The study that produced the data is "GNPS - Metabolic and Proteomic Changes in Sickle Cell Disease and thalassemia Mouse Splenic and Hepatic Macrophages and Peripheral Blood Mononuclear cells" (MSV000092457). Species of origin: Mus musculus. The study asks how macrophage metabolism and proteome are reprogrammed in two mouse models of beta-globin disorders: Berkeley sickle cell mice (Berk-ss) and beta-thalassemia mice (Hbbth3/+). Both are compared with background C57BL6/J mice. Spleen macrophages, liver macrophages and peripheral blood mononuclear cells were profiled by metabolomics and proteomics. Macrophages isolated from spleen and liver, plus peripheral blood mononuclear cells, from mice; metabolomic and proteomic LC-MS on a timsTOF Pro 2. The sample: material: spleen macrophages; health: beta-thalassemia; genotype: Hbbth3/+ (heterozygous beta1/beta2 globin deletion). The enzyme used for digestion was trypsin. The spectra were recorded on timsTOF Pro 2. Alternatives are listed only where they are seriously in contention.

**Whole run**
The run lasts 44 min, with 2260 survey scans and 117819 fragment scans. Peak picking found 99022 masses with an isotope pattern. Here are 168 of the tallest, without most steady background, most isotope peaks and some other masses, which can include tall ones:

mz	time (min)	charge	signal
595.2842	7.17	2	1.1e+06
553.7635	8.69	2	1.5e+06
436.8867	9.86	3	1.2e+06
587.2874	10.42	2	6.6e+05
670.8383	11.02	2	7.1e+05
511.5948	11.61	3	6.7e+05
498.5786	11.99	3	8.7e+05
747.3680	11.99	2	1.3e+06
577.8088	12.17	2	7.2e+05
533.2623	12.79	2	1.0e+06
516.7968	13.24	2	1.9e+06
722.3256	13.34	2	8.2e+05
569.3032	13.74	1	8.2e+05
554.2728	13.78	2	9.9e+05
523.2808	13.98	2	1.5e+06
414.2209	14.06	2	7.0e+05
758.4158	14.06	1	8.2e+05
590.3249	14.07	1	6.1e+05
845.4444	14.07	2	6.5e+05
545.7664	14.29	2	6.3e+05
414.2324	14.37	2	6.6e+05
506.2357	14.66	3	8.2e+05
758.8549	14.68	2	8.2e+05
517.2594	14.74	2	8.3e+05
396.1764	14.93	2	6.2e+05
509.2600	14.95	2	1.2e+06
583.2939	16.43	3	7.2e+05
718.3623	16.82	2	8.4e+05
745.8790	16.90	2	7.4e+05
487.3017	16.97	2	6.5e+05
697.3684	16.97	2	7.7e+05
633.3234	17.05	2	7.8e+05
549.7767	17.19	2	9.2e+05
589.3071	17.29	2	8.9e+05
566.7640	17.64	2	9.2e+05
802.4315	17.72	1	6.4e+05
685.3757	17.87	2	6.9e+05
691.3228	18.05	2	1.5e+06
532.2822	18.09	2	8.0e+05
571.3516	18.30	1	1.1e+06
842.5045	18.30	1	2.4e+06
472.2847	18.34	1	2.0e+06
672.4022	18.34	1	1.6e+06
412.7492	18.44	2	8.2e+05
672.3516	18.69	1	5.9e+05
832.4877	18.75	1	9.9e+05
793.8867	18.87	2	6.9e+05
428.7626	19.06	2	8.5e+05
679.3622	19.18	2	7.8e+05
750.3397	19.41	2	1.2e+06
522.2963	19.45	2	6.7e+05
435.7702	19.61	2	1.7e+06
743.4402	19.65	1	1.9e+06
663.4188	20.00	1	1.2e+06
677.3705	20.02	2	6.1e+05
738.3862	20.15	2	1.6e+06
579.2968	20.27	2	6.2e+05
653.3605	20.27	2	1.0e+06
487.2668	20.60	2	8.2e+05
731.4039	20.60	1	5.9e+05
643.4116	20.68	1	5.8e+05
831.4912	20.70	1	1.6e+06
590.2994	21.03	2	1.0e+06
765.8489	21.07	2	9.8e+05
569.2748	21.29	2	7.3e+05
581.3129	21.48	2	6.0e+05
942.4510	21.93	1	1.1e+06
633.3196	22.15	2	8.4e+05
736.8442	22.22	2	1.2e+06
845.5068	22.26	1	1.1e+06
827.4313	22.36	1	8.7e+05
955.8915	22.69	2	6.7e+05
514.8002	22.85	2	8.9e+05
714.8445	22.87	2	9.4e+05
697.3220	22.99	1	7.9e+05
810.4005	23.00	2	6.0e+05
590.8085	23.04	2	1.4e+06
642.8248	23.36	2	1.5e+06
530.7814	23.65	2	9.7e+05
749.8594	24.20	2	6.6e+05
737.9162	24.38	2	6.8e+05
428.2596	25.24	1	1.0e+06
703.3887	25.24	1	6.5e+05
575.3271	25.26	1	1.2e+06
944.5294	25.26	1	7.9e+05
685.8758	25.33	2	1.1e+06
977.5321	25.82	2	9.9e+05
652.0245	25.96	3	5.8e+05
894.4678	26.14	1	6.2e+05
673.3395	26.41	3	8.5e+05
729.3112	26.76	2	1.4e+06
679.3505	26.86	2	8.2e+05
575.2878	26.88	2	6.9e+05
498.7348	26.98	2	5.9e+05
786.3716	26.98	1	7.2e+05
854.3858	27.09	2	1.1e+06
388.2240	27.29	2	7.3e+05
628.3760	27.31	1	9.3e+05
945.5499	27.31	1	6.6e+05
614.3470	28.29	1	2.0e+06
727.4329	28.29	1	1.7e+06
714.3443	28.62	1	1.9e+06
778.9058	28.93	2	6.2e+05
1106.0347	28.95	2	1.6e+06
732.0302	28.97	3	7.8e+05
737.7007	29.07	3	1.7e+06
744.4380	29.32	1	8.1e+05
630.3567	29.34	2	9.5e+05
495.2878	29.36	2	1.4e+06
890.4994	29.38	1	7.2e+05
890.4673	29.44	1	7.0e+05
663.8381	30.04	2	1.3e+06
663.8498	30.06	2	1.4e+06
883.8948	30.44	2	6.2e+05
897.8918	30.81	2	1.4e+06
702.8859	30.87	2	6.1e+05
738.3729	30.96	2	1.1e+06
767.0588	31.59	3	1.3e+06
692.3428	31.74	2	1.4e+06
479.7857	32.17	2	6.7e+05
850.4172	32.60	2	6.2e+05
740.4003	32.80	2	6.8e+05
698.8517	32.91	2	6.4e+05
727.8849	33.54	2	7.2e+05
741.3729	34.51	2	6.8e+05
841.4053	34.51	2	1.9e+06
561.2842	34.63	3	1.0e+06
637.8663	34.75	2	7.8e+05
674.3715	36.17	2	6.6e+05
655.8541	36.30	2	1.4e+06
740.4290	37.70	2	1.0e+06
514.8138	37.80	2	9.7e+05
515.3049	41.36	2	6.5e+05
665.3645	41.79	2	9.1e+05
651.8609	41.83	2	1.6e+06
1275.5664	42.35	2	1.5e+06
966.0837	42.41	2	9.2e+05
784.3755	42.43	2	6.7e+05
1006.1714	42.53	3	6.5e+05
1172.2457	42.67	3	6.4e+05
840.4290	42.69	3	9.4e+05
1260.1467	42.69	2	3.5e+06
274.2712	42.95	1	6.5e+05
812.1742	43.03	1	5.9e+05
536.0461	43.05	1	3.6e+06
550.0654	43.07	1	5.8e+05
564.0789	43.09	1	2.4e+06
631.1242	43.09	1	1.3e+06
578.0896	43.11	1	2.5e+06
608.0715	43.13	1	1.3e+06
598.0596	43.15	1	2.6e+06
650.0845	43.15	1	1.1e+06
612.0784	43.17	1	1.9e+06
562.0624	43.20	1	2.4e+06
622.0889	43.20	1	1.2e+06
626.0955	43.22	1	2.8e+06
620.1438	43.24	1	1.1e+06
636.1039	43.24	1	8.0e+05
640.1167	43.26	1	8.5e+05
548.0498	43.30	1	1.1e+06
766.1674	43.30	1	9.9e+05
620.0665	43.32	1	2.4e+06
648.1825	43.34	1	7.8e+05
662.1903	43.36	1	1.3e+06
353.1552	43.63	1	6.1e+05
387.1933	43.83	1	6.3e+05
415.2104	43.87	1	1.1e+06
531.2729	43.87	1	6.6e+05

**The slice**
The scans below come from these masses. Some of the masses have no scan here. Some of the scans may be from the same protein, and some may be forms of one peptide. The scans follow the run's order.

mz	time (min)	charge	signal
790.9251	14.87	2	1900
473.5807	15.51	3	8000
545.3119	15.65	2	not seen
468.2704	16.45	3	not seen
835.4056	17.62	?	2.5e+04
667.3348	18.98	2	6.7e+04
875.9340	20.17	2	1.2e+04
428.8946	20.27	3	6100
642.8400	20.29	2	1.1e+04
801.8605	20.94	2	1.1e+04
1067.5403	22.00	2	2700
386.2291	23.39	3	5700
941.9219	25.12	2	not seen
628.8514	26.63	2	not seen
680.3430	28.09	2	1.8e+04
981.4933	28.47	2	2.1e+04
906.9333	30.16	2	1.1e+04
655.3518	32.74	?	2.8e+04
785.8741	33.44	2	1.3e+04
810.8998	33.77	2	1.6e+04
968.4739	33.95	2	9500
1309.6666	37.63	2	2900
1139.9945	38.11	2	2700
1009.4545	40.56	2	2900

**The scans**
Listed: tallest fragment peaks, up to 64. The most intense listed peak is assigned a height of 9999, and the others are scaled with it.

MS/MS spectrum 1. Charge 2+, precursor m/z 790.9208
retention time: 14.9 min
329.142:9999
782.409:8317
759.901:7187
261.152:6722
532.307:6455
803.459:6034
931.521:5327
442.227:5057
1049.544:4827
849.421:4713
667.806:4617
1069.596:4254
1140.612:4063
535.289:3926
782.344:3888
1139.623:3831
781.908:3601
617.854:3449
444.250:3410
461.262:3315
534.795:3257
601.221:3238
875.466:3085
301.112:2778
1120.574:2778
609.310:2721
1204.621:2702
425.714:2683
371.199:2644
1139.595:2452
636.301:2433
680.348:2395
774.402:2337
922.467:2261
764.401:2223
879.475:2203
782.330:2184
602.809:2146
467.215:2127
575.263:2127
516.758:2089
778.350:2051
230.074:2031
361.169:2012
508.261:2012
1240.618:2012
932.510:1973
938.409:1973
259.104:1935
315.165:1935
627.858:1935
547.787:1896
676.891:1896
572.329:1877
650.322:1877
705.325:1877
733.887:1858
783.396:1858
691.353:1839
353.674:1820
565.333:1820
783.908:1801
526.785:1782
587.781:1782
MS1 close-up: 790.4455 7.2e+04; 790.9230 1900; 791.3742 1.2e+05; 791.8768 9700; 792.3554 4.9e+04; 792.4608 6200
Leading candidate: NDVLAHQATVATVNK
Confidence: 99%
Next best: none in contention
From: Microtubule-actin cross-linking factor 1, isoforms 1/2/3/4 (Macf1, Q9QXZ0)
Interpreted peaks:
mz,ion
261.152,y2
532.307,y5
803.459,y8
931.521,y9
534.795,y10^2+
1139.623,y11
733.887,y14^2+
230.074,b2
329.142,b3
442.227,b4
650.322,b6
849.421,b8
1049.544,b10
1120.574,b11
444.250,y4-NH3
617.854,y12-H2O^2+
516.758,b10-NH3^2+
602.809,b12-NH3^2+
781.908,precursor-H2O^2+
782.409,precursor-NH3^2+
315.165,internal TVN

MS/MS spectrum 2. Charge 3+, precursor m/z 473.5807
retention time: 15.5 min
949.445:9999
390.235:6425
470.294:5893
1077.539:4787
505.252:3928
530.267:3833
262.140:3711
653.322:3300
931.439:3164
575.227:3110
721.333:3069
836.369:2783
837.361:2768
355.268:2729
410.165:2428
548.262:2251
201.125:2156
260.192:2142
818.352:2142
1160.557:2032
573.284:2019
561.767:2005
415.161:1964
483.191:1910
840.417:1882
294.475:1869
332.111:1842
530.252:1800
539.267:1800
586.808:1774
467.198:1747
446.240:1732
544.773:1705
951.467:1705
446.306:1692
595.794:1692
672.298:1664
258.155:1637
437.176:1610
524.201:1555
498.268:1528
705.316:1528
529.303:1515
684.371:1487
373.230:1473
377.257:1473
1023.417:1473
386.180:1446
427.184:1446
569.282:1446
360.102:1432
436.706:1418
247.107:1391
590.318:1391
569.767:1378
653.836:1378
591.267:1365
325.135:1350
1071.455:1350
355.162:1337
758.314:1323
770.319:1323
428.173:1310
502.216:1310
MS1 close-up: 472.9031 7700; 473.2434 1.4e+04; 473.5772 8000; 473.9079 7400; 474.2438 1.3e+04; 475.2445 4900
Leading candidate: LDIKLDSEDKDK
Confidence: 99%
Next best: none in contention
From: Elongation factor 2 (Eef2, P58252)
Interpreted peaks:
mz,ion
262.140,y2
390.235,y3
505.252,y4
721.333,y6
836.369,y7
949.445,y8
1077.539,y9
539.267,y9^2+
653.322,y11^2+
470.294,b4
818.352,y7-H2O
410.165,y7-NH3^2+
931.439,y8-H2O
530.267,y9-H2O^2+
586.808,y10-H2O^2+
201.125,a2
355.268,internal IKL

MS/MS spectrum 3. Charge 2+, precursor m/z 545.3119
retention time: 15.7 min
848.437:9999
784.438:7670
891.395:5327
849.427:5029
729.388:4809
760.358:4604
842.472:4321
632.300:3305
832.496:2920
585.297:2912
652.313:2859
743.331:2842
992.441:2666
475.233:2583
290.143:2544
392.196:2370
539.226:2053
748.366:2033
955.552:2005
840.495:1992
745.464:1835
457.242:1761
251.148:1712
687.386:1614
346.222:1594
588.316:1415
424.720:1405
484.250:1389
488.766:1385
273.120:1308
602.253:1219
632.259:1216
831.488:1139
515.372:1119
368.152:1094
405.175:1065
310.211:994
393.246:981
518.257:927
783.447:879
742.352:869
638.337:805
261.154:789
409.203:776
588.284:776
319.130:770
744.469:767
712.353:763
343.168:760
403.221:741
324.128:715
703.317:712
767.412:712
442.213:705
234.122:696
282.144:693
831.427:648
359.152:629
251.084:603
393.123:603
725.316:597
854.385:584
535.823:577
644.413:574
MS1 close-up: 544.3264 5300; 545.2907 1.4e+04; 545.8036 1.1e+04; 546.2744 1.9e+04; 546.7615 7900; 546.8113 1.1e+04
Leading candidate: IKPVLM[Oxidation]MNK
Confidence: 85%
Next best: IKPVLMM[Oxidation]NK - 15%
From: Elongation factor 2 (Eef2, P58252)
Interpreted peaks for the leading candidate:
mz,ion
261.154,y2
392.196,y3
539.226,y4
652.313,y5
848.437,y7
424.720,y7^2+
488.766,y8^2+
475.233,y4-CH4SO
588.316,y5-CH4SO
687.386,y6-CH4SO
784.438,y7-CH4SO

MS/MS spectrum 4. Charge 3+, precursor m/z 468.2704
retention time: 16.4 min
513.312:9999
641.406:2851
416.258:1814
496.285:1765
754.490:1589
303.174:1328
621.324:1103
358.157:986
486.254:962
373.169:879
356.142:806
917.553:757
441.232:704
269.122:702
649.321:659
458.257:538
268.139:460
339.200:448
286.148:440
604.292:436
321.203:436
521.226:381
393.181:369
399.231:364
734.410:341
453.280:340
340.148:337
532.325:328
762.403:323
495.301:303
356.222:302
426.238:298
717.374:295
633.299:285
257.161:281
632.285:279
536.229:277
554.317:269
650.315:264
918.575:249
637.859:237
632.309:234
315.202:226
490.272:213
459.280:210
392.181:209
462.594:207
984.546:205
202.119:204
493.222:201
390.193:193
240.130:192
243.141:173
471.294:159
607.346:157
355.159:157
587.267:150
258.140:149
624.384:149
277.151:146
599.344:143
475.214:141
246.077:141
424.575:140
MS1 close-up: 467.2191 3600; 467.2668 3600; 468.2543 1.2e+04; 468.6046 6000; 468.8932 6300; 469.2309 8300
Leading candidate: KEDLYLKPIQR
Confidence: 99%
Next best: none in contention
From: Elongation factor 2 (Eef2, P58252)
Interpreted peaks:
mz,ion
303.174,y2
416.258,y3
513.312,y4
257.161,y4^2+
641.406,y5
321.203,y5^2+
754.490,y6
917.553,y7
459.280,y7^2+
637.859,y10^2+
258.140,b2
373.169,b3
486.254,b4
649.321,b5
762.403,b6
286.148,y2-NH3
399.231,y3-NH3
495.301,y4-H2O
496.285,y4-NH3
624.384,y5-NH3
240.130,b2-H2O
355.159,b3-H2O
356.142,b3-NH3
632.285,b5-NH3
458.257,a4
621.324,a5
734.410,a6
462.594,precursor-NH3^3+
277.151,internal LY
339.200,internal PIQ
340.148,internal EDL-H2O
358.157,internal EDL
392.181,internal DLY
521.226,internal EDLY

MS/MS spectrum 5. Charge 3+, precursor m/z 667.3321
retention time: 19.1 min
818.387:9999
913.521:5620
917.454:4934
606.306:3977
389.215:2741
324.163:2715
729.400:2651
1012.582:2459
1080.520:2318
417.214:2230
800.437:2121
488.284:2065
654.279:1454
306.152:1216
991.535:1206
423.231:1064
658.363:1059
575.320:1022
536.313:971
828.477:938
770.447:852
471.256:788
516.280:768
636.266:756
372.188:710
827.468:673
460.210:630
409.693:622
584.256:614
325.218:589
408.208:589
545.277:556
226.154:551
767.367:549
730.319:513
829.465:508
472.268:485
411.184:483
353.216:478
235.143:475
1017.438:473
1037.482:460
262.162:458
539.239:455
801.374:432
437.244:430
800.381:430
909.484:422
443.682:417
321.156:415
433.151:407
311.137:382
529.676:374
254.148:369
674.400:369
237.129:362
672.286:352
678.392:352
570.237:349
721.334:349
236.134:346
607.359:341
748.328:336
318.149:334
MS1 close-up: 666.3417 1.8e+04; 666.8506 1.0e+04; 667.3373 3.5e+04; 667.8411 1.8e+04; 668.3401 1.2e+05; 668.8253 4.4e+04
Leading candidate: VNSHESIPVQM[Oxidation]M[Oxidation]FLHAK
Confidence: 60%
Next best: anything else - 40%
From: Plasminogen activator inhibitor 2, macrophage (Serpinb2, P12388), if the peptide is right
Interpreted peaks:
mz,ion
1037.482,y8
654.279,b6
767.367,b7
636.266,b6-H2O
Likely also present: GPVYVPDPTSSSK, charge 2, m/z 667.33; its peaks: b3 254.148, y4 408.208, b4 417.214, b5 516.280, y6 606.306, y7 721.334, y8 818.387, y9 917.454, y10 1080.520

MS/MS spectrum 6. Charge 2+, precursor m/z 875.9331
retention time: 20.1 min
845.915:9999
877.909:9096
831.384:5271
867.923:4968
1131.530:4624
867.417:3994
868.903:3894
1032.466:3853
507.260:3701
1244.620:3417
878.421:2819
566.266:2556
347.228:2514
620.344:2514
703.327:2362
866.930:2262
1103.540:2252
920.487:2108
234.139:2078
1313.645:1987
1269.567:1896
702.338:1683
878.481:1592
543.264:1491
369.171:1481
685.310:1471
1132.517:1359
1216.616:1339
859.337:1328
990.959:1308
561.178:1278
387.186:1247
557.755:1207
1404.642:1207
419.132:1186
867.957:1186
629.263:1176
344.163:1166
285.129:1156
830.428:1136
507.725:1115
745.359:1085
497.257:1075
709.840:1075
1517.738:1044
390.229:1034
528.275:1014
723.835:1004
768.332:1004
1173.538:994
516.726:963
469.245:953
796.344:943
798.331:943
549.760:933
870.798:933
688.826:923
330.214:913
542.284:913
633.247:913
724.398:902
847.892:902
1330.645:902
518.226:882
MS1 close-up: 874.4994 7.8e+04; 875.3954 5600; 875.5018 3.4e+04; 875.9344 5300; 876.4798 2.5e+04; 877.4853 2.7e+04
Leading candidate: RETVSEESNVLC[Carbamidomethyl]LSK
Confidence: 99%
Next best: none in contention
From: Elongation factor 2 (Eef2, P58252)
Interpreted peaks:
mz,ion
347.228,y3
507.260,y4
620.344,y5
920.487,y8
702.338,b6
831.384,b7
1032.466,b9
516.726,b9^2+
1131.530,b10
566.266,b10^2+
1244.620,b11
1404.642,b12
1517.738,b13
469.245,b4-NH3
685.310,b6-NH3
507.725,b9-H2O^2+
557.755,b10-NH3^2+
1103.540,a10
1216.616,a11
866.930,precursor-H2O^2+
867.417,precursor-NH3^2+
867.923,precursor-NH3^2+ iso1

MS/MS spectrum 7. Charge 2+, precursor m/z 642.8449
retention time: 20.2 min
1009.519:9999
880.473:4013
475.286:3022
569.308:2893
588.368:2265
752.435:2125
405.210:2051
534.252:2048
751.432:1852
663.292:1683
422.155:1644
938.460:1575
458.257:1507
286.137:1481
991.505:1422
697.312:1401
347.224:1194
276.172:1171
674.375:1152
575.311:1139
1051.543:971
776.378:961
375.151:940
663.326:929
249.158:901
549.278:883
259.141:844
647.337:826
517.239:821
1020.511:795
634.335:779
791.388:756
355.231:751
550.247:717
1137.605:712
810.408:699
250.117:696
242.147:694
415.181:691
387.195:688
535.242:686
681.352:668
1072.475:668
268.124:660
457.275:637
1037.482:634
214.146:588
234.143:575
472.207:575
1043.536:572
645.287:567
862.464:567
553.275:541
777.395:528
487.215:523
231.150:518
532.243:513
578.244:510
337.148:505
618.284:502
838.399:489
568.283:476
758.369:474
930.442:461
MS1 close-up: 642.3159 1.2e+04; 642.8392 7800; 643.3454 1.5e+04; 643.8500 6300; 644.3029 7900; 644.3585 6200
Leading candidate: FKEEYIQLSK
Confidence: 99%
Next best: none in contention
From: Plasminogen activator inhibitor 2, macrophage (Serpinb2, P12388)
Interpreted peaks:
mz,ion
234.143,y2
347.224,y3
475.286,y4
588.368,y5
751.432,y6
880.473,y7
1009.519,y8
1137.605,y9
569.308,y9^2+
276.172,b2
405.210,b3
534.252,b4
697.312,b5
810.408,b6
938.460,b7
1051.543,b8
457.275,y4-H2O
458.257,y4-NH3
862.464,y7-H2O
991.505,y8-H2O
259.141,b2-NH3
634.335,precursor-NH3^2+
242.147,internal IQ
355.231,internal IQL
422.155,internal EEY
550.247,internal KEEY

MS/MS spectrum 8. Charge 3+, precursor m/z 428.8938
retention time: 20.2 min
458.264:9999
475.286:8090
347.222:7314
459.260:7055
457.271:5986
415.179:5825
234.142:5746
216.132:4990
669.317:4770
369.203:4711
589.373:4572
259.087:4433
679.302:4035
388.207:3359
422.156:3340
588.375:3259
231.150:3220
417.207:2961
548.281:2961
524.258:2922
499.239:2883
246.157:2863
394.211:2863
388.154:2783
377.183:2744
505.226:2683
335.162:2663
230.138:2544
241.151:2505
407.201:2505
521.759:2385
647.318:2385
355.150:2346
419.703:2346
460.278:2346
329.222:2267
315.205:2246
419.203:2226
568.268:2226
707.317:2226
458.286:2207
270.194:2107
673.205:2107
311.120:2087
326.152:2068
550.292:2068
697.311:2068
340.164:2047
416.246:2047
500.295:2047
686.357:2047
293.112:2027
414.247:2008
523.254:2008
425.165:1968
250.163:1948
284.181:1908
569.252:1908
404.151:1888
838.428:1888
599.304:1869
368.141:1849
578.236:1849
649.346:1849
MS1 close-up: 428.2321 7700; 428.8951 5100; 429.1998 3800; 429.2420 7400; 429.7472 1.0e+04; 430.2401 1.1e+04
Same neutral mass as scan 7, at another charge and at about the same time. The peaks in common include scan 7's b5, y2, y3, y4 and y5.
Leading candidate: FKEEYIQLSK
Confidence: 90%
Next best: none in contention
From: Plasminogen activator inhibitor 2, macrophage (Serpinb2, P12388)
Interpreted peaks:
mz,ion
234.142,y2
347.222,y3
475.286,y4
588.375,y5
697.311,b5
216.132,y2-H2O
329.222,y3-H2O
457.271,y4-H2O
458.264,y4-NH3
679.302,b5-H2O
340.164,b5-H2O^2+
669.317,a5

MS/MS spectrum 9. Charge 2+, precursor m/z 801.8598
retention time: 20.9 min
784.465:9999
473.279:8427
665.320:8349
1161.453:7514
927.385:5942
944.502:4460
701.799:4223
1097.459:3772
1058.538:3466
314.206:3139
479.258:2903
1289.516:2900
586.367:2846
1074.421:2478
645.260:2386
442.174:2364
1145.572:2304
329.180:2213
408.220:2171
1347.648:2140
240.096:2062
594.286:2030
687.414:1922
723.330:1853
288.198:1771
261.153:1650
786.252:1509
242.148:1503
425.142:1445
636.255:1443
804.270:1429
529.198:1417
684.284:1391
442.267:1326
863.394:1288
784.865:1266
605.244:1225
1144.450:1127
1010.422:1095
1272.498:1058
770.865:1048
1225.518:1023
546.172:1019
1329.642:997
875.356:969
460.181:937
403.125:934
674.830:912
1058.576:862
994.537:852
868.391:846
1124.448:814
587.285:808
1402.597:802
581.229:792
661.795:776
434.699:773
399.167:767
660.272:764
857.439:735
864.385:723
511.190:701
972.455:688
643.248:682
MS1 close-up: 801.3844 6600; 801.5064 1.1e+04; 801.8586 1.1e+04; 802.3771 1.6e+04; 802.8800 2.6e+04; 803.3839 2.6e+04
Leading candidate: SILQSM[Oxidation]GM[Oxidation]EDAFNK
Confidence: 99%
Next best: none in contention
From: Plasminogen activator inhibitor 2, macrophage (Serpinb2, P12388)
Interpreted peaks:
mz,ion
261.153,y2
408.220,y3
479.258,y4
594.286,y5
723.330,y6
927.385,y8
1074.421,y9
1161.453,y10
581.229,y10^2+
1289.516,y11
645.260,y11^2+
1402.597,y12
701.799,y12^2+
314.206,b3
442.267,b4
1124.448,b10
1010.422,y9-CH4SO
529.198,y9-NH3^2+
1097.459,y10-CH4SO
1225.518,y11-CH4SO
1272.498,y11-NH3
636.255,y11-H2O^2+
329.180,internal LQS

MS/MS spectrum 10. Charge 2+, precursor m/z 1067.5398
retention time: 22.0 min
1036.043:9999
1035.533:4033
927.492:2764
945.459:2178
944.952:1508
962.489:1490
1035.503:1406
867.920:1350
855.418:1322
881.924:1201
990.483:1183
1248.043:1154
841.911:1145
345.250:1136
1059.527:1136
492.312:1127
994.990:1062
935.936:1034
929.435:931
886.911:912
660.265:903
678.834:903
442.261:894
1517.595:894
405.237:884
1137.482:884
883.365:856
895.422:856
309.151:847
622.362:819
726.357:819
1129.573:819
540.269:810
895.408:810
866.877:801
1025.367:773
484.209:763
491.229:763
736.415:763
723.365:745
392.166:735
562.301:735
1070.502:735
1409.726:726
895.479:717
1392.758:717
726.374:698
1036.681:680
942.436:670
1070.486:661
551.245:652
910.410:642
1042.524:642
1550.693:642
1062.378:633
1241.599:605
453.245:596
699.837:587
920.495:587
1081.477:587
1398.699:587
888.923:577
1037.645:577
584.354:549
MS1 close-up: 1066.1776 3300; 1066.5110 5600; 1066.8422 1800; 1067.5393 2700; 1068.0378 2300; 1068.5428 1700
Leading candidate: RGHVFEESQVAGTPM[Oxidation]FVVK
Confidence: 90%
Next best: none in contention
From: Elongation factor 2 (Eef2, P58252)
Interpreted peaks:
mz,ion
345.250,y3
492.312,y4
736.415,y6
726.374,b6
855.418,b7
942.436,b8
1070.502,b9
1398.699,b13
699.837,b13^2+
895.422,b16^2+
944.952,b17^2+
886.911,b16-NH3^2+
935.936,b17-H2O^2+
945.459,b17^2+ iso1

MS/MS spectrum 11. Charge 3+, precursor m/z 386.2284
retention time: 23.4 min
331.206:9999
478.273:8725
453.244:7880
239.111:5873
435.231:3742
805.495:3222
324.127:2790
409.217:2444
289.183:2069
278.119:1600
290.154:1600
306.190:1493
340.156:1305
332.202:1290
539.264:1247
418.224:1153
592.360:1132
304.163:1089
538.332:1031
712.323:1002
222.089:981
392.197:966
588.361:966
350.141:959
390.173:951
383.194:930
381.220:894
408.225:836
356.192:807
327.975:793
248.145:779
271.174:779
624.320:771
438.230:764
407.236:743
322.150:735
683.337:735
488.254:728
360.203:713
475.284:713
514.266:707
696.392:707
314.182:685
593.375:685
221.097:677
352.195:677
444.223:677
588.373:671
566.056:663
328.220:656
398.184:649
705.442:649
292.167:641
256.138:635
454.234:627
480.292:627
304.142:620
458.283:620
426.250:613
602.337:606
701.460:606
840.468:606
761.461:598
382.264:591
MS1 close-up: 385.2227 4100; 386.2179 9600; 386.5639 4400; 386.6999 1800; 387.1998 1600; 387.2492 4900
Leading candidate: ITHTILFVGR
Confidence: 90%
Next best: none in contention
From: Plasminogen activator inhibitor 2, macrophage (Serpinb2, P12388)
Interpreted peaks:
mz,ion
331.206,y3
478.273,y4
805.495,y7
352.195,b3
453.244,b4
314.182,y3-NH3
435.231,b4-H2O
304.163,internal FVG
328.220,internal TIL
475.284,internal TILF

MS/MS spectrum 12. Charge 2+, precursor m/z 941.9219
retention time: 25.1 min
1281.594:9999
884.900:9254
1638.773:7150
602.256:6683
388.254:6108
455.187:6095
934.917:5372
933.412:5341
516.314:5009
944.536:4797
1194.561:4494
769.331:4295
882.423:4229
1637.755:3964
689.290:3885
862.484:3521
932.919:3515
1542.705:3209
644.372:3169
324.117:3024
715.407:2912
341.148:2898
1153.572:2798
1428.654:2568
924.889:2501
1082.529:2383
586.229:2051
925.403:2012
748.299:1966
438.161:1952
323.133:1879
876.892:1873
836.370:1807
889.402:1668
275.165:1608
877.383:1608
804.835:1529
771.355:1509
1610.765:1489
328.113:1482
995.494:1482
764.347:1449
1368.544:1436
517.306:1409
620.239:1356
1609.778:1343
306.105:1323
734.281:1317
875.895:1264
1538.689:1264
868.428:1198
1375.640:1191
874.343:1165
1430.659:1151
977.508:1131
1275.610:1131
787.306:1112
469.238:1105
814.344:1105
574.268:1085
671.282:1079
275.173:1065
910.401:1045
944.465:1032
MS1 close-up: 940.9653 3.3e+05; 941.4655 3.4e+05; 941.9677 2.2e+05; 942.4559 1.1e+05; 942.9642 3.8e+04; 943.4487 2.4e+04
Leading candidate: NPENFSGC[Carbamidomethyl]DFAQQIQK
Confidence: 99%
Next best: none in contention
From: Plasminogen activator inhibitor 2, macrophage (Serpinb2, P12388)
Interpreted peaks:
mz,ion
275.173,y2
388.254,y3
516.314,y4
644.372,y5
715.407,y6
862.484,y7
977.508,y8
1194.561,y10
1281.594,y11
1428.654,y12
1542.705,y13
836.370,y14^2+
884.900,y15^2+
341.148,b3
455.187,b4
602.256,b5
689.290,b6
875.895,y15-H2O^2+
323.133,b3-H2O
324.117,b3-NH3
438.161,b4-NH3
671.282,b6-H2O
932.919,precursor-H2O^2+
933.412,precursor-NH3^2+

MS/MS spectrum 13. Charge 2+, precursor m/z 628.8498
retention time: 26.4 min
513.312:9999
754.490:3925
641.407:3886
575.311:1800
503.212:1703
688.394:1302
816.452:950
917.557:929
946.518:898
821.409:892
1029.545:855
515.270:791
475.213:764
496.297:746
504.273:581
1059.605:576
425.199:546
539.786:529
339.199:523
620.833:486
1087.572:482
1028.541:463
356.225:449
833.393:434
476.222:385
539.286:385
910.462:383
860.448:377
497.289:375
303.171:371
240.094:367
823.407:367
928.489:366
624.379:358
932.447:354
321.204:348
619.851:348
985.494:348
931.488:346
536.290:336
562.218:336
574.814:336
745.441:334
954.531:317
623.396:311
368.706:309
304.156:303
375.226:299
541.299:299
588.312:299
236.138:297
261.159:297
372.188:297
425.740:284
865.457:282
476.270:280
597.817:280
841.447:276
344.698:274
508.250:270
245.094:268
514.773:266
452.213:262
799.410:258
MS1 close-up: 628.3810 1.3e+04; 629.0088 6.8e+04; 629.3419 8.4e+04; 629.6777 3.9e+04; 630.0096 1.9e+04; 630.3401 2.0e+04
Compared with scan 4, this peptide measures about 146.10 Da lighter. Recurring here: that scan's y4, y5, y5^2+, y6 and y7. Moved by the same mass: that scan's b5 to 503.212 (b4 here).
Leading candidate: [Glu->pyro-Glu]-EDLYLKPIQR
Confidence: 70%
Next best: anything else - 30%
From: Elongation factor 2 (Eef2, P58252), if the peptide is right
Interpreted peaks:
mz,ion
513.312,y4
641.407,y5
321.204,y5^2+
754.490,y6
917.557,y7
503.212,b4
841.447,b7
954.531,b8
624.379,y5-NH3
619.851,precursor-H2O^2+
339.199,internal PIQ

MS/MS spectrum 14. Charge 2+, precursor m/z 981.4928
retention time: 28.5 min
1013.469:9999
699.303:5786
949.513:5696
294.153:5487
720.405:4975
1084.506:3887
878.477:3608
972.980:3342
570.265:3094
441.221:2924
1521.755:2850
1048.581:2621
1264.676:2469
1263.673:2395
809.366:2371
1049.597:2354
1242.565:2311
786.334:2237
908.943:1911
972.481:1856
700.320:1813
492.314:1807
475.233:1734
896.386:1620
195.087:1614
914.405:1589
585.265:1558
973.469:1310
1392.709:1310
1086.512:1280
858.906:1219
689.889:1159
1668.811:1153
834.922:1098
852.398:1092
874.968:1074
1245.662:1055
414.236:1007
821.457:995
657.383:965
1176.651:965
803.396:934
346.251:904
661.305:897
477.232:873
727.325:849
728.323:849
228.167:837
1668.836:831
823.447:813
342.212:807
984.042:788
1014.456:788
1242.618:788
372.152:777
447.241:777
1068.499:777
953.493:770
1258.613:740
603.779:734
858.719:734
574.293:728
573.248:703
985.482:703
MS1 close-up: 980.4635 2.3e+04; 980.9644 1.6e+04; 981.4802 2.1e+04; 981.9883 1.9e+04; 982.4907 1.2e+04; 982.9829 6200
Relative to scan 10, the neutral mass is about 172.09 Da lighter. The peaks in common include scan 10's y4. Moved by the same mass, divided by the ion's charge: scan 10's b16^2+ to 809.366 (b15^2+ here), b17^2+ to 858.906 (b16^2+ here).
Leading candidate: GHVFEESQVAGTPMFVVK
Confidence: 99%
Next best: none in contention
From: Elongation factor 2 (Eef2, P58252)
Interpreted peaks:
mz,ion
492.314,y4
720.405,y6
821.457,y7
878.477,y8
949.513,y9
1048.581,y10
1176.651,y11
1263.673,y12
1392.709,y13
1521.755,y14
1668.836,y15
834.922,y15^2+
195.087,b2
294.153,b3
441.221,b4
570.265,b5
699.303,b6
786.334,b7
914.405,b8
1013.469,b9
1084.506,b10
1242.565,b12
809.366,b15^2+
858.906,b16^2+
1245.662,y12-H2O
896.386,b8-H2O
661.305,b13-H2O^2+
727.325,b14-NH3^2+
972.481,precursor-H2O^2+
972.980,precursor-NH3^2+
475.233,internal PMFV
1264.676,y12 iso1

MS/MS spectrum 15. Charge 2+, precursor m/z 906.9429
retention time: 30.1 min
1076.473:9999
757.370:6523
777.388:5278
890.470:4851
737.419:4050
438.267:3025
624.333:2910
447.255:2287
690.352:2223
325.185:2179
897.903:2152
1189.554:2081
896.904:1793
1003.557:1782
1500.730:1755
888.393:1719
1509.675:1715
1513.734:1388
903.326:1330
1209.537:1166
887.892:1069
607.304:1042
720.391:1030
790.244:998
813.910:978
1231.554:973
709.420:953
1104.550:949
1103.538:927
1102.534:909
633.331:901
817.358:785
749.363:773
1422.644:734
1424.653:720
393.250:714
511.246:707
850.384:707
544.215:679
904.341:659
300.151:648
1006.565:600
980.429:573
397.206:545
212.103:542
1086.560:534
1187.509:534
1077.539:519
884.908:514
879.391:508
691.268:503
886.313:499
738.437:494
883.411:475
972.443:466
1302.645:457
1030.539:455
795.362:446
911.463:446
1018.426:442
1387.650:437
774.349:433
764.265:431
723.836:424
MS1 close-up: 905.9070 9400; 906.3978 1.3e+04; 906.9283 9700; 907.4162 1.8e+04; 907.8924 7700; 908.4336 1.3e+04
Leading candidate: GEIPNLLPEGSVDEDTK
Confidence: 90%
Next best: none in contention
From: Plasminogen activator inhibitor 2, macrophage (Serpinb2, P12388)
Interpreted peaks:
mz,ion
850.384,y8
1076.473,y10
1189.554,y11
1302.645,y12
1513.734,y14
757.370,y14^2+
813.910,y15^2+
300.151,b3
397.206,b4
511.246,b5
624.333,b6
737.419,b7
607.304,b6-NH3
720.391,b7-NH3
709.420,a7
325.185,internal IPN
438.267,internal IPNL

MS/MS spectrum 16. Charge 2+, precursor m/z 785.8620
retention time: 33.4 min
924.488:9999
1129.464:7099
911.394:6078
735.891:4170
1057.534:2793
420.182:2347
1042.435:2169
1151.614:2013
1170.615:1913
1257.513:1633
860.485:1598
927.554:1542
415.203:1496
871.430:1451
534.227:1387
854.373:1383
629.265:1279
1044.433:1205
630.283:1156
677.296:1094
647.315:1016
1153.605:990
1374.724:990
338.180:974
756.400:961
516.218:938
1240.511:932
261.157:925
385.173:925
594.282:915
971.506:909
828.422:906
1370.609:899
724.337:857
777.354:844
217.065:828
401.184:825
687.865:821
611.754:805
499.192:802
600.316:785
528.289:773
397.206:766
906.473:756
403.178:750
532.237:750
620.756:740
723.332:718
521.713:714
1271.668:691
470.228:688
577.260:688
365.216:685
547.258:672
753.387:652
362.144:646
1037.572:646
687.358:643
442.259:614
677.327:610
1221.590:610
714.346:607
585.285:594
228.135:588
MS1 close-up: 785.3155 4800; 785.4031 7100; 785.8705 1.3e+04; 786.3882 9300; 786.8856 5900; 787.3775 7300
Relative to scan 9, this peptide measures about 32.00 Da lighter. Recurring here: that scan's y2, y5 and y6. Moved by the same mass, divided by the ion's charge: scan 9's y9 to 1042.435, y10 to 1129.464, y11 to 1257.513, y11^2+ to 629.265, y12 to 1370.609.
Leading candidate: SILQSMGMEDAFNK
Confidence: 99%
Next best: none in contention
From: Plasminogen activator inhibitor 2, macrophage (Serpinb2, P12388)
Interpreted peaks:
mz,ion
261.157,y2
594.282,y5
723.332,y6
854.373,y7
911.394,y8
1042.435,y9
521.713,y9^2+
1129.464,y10
1257.513,y11
629.265,y11^2+
1370.609,y12
577.260,y5-NH3
1240.511,y11-NH3
620.756,y11-NH3^2+
677.296,y12-NH3^2+
777.354,precursor-NH3^2+

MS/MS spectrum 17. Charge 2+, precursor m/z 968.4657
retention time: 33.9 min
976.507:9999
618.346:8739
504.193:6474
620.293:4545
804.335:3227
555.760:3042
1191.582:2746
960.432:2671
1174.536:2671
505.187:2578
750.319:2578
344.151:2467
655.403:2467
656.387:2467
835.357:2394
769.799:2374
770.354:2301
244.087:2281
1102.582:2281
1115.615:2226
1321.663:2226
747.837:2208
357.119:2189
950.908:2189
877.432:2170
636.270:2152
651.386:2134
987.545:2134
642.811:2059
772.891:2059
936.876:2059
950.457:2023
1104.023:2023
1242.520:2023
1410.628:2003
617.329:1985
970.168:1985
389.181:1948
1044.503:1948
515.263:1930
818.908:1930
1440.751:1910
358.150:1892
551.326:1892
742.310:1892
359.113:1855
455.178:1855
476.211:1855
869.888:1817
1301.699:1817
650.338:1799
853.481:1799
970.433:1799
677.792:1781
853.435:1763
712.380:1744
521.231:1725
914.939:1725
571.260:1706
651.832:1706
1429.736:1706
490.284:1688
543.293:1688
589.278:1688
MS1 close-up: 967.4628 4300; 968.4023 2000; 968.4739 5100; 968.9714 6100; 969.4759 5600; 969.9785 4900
Leading candidate: no confident match

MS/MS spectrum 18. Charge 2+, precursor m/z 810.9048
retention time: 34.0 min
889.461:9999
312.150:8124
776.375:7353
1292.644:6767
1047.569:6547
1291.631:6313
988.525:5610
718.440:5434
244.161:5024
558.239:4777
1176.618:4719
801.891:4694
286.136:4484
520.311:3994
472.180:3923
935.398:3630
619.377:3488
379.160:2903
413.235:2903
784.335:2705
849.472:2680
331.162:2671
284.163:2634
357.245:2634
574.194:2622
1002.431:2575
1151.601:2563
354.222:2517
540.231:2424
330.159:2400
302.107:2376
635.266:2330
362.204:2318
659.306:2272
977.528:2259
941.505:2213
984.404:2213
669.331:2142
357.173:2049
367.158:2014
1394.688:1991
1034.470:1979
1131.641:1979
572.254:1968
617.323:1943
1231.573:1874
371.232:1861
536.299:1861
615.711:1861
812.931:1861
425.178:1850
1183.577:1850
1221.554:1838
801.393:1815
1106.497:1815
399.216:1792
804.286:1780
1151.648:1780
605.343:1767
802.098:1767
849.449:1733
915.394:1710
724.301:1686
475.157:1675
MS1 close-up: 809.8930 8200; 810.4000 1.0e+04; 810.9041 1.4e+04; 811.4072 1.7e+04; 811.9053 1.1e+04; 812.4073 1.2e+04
Leading candidate: DTLDEDDVVVYIPK
Confidence: 99%
Next best: none in contention
From: Plasminogen activator inhibitor 2, macrophage (Serpinb2, P12388)
Interpreted peaks:
mz,ion
244.161,y2
357.245,y3
520.311,y4
619.377,y5
718.440,y6
1047.569,y9
1176.618,y10
1291.631,y11
330.159,b3
804.286,b7
1002.431,b9
312.150,b3-H2O
984.404,b9-H2O
801.891,precursor-H2O^2+
362.204,internal VVY
413.235,internal DVVV
1292.644,y11 iso1

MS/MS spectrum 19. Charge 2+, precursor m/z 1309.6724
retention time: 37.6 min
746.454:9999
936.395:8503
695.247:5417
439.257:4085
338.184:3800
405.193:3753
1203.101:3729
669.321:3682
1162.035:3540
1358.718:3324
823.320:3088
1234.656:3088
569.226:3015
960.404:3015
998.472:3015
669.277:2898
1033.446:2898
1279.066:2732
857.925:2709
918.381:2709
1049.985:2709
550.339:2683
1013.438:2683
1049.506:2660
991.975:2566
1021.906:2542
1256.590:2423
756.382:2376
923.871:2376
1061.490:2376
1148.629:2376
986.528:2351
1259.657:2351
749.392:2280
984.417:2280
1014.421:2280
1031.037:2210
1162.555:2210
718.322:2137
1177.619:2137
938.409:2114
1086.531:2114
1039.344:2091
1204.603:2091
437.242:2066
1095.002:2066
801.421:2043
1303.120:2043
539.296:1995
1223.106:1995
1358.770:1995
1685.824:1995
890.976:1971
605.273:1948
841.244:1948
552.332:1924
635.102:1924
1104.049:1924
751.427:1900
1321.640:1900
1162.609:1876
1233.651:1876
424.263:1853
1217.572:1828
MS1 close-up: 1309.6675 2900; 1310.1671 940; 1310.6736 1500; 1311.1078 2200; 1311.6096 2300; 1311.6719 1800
Leading candidate: AAASLGDTLSEQQLGDSDIPVIVYR
Confidence: 90%
Next best: none in contention
From: Arf-GAP with Rho-GAP domain, ANK repeat and PH domain-containing protein 1 (Arap1, Q4LDD4)
Interpreted peaks:
mz,ion
338.184,y2
437.242,y3
550.339,y4
746.454,y6
1233.651,y11
1203.101,y22^2+
857.925,y15-NH3^2+
669.321,b8-H2O
998.472,b11-H2O

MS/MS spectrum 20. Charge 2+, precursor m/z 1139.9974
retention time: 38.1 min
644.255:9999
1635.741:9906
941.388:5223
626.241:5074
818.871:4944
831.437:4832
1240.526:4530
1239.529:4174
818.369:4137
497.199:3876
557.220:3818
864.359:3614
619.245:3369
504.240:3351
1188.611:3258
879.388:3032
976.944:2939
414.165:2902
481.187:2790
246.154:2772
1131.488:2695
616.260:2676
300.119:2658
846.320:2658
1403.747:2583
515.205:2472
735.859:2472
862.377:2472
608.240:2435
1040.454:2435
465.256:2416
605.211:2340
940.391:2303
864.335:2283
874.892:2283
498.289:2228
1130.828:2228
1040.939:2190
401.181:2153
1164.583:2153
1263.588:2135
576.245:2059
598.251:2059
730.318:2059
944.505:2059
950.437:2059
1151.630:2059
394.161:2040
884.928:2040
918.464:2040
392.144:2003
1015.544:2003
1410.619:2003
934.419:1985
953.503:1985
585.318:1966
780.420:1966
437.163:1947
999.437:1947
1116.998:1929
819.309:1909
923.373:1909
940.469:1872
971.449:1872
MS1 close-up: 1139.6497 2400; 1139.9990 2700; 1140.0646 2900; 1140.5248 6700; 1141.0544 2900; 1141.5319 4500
Leading candidate: YYSTEPEAVDFLEC[Carbamidomethyl]AEEAR
Confidence: 99%
Next best: none in contention
From: Plasminogen activator inhibitor 2, macrophage (Serpinb2, P12388)
Interpreted peaks:
mz,ion
246.154,y2
504.240,y4
1239.529,y10
1635.741,y14
818.369,y14^2+
414.165,b3
644.255,b5
941.388,b8
1040.454,b9
497.199,b4-H2O
626.241,b5-H2O
923.373,b8-H2O
616.260,a5
1131.488,precursor-NH3^2+
818.871,y14^2+ iso1
1240.526,y10 iso1

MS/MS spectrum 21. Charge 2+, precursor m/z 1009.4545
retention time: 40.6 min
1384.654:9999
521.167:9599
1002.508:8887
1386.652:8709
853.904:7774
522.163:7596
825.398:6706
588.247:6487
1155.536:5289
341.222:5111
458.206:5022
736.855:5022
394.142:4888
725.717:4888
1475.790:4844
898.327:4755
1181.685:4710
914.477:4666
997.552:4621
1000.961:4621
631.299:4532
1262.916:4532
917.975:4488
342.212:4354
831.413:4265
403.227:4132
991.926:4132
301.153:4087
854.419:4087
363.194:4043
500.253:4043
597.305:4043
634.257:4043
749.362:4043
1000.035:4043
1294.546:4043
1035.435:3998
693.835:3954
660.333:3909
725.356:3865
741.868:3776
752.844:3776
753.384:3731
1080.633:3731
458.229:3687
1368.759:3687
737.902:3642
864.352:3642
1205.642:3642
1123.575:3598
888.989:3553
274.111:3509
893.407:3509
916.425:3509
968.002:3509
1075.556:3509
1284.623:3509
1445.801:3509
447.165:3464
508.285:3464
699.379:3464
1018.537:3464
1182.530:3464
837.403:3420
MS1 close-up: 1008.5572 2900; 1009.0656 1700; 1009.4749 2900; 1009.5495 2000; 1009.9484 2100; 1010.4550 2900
Leading candidate: C[Pyro-carbamidomethyl]VDYITQC[Carbamidomethyl]GLTSEGIYR
Confidence: 35%
Next best: anything else - 65%
From: Arf-GAP with Rho-GAP domain, ANK repeat and PH domain-containing protein 1 (Arap1, Q4LDD4), if the peptide is right
Interpreted peaks:
mz,ion
508.285,y4
825.398,y7
1155.536,y10
1384.654,y12
749.362,y13^2+
521.167,b4
634.257,b5
1294.546,b11

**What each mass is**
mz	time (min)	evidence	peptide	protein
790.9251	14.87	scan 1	NDVLAHQATVATVNK	Macf1
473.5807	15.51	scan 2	LDIKLDSEDKDK	Eef2
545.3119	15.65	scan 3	IKPVLM[Oxidation]MNK (site uncertain)	Eef2
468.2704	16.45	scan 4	KEDLYLKPIQR	Eef2
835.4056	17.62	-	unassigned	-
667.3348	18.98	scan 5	VNSHESIPVQM[Oxidation]M[Oxidation]FLHAK (uncertain)	Serpinb2, if the peptide is right
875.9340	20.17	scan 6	RETVSEESNVLC[Carbamidomethyl]LSK	Eef2
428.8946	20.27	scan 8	FKEEYIQLSK	Serpinb2
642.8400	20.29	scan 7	FKEEYIQLSK	Serpinb2
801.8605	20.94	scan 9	SILQSM[Oxidation]GM[Oxidation]EDAFNK	Serpinb2
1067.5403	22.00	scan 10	RGHVFEESQVAGTPM[Oxidation]FVVK	Eef2
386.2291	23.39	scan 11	ITHTILFVGR	Serpinb2
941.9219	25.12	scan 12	NPENFSGC[Carbamidomethyl]DFAQQIQK	Serpinb2
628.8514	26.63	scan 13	[Glu->pyro-Glu]-EDLYLKPIQR (uncertain)	Eef2, if the peptide is right
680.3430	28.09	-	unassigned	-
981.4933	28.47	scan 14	GHVFEESQVAGTPMFVVK	Eef2
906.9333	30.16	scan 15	GEIPNLLPEGSVDEDTK	Serpinb2
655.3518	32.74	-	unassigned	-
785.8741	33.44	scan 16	SILQSMGMEDAFNK	Serpinb2
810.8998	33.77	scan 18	DTLDEDDVVVYIPK	Serpinb2
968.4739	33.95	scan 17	unassigned	-
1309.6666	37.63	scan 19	AAASLGDTLSEQQLGDSDIPVIVYR	Arap1
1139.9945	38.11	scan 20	YYSTEPEAVDFLEC[Carbamidomethyl]AEEAR	Serpinb2
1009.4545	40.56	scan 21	C[Pyro-carbamidomethyl]VDYITQC[Carbamidomethyl]GLTSEGIYR (only a guess)	Arap1, if the peptide is right

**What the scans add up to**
- Scans 2, 3, 4, 6, 10 and 14: 6 peptides of Elongation factor 2 (Eef2, P58252). These scans cover residues 151-159, 319-330, 439-449, 580-594 and 767-785 of its 858 residues. Scan 13 may belong here too.
- Scans 7, 8, 9, 11, 12, 15, 16, 18 and 20: 7 peptides of Plasminogen activator inhibitor 2, macrophage (Serpinb2, P12388). These scans cover residues 72-87, 137-146, 148-166, 179-195, 298-311, 322-335 and 402-411 of its 415 residues. Scan 5 may belong here too.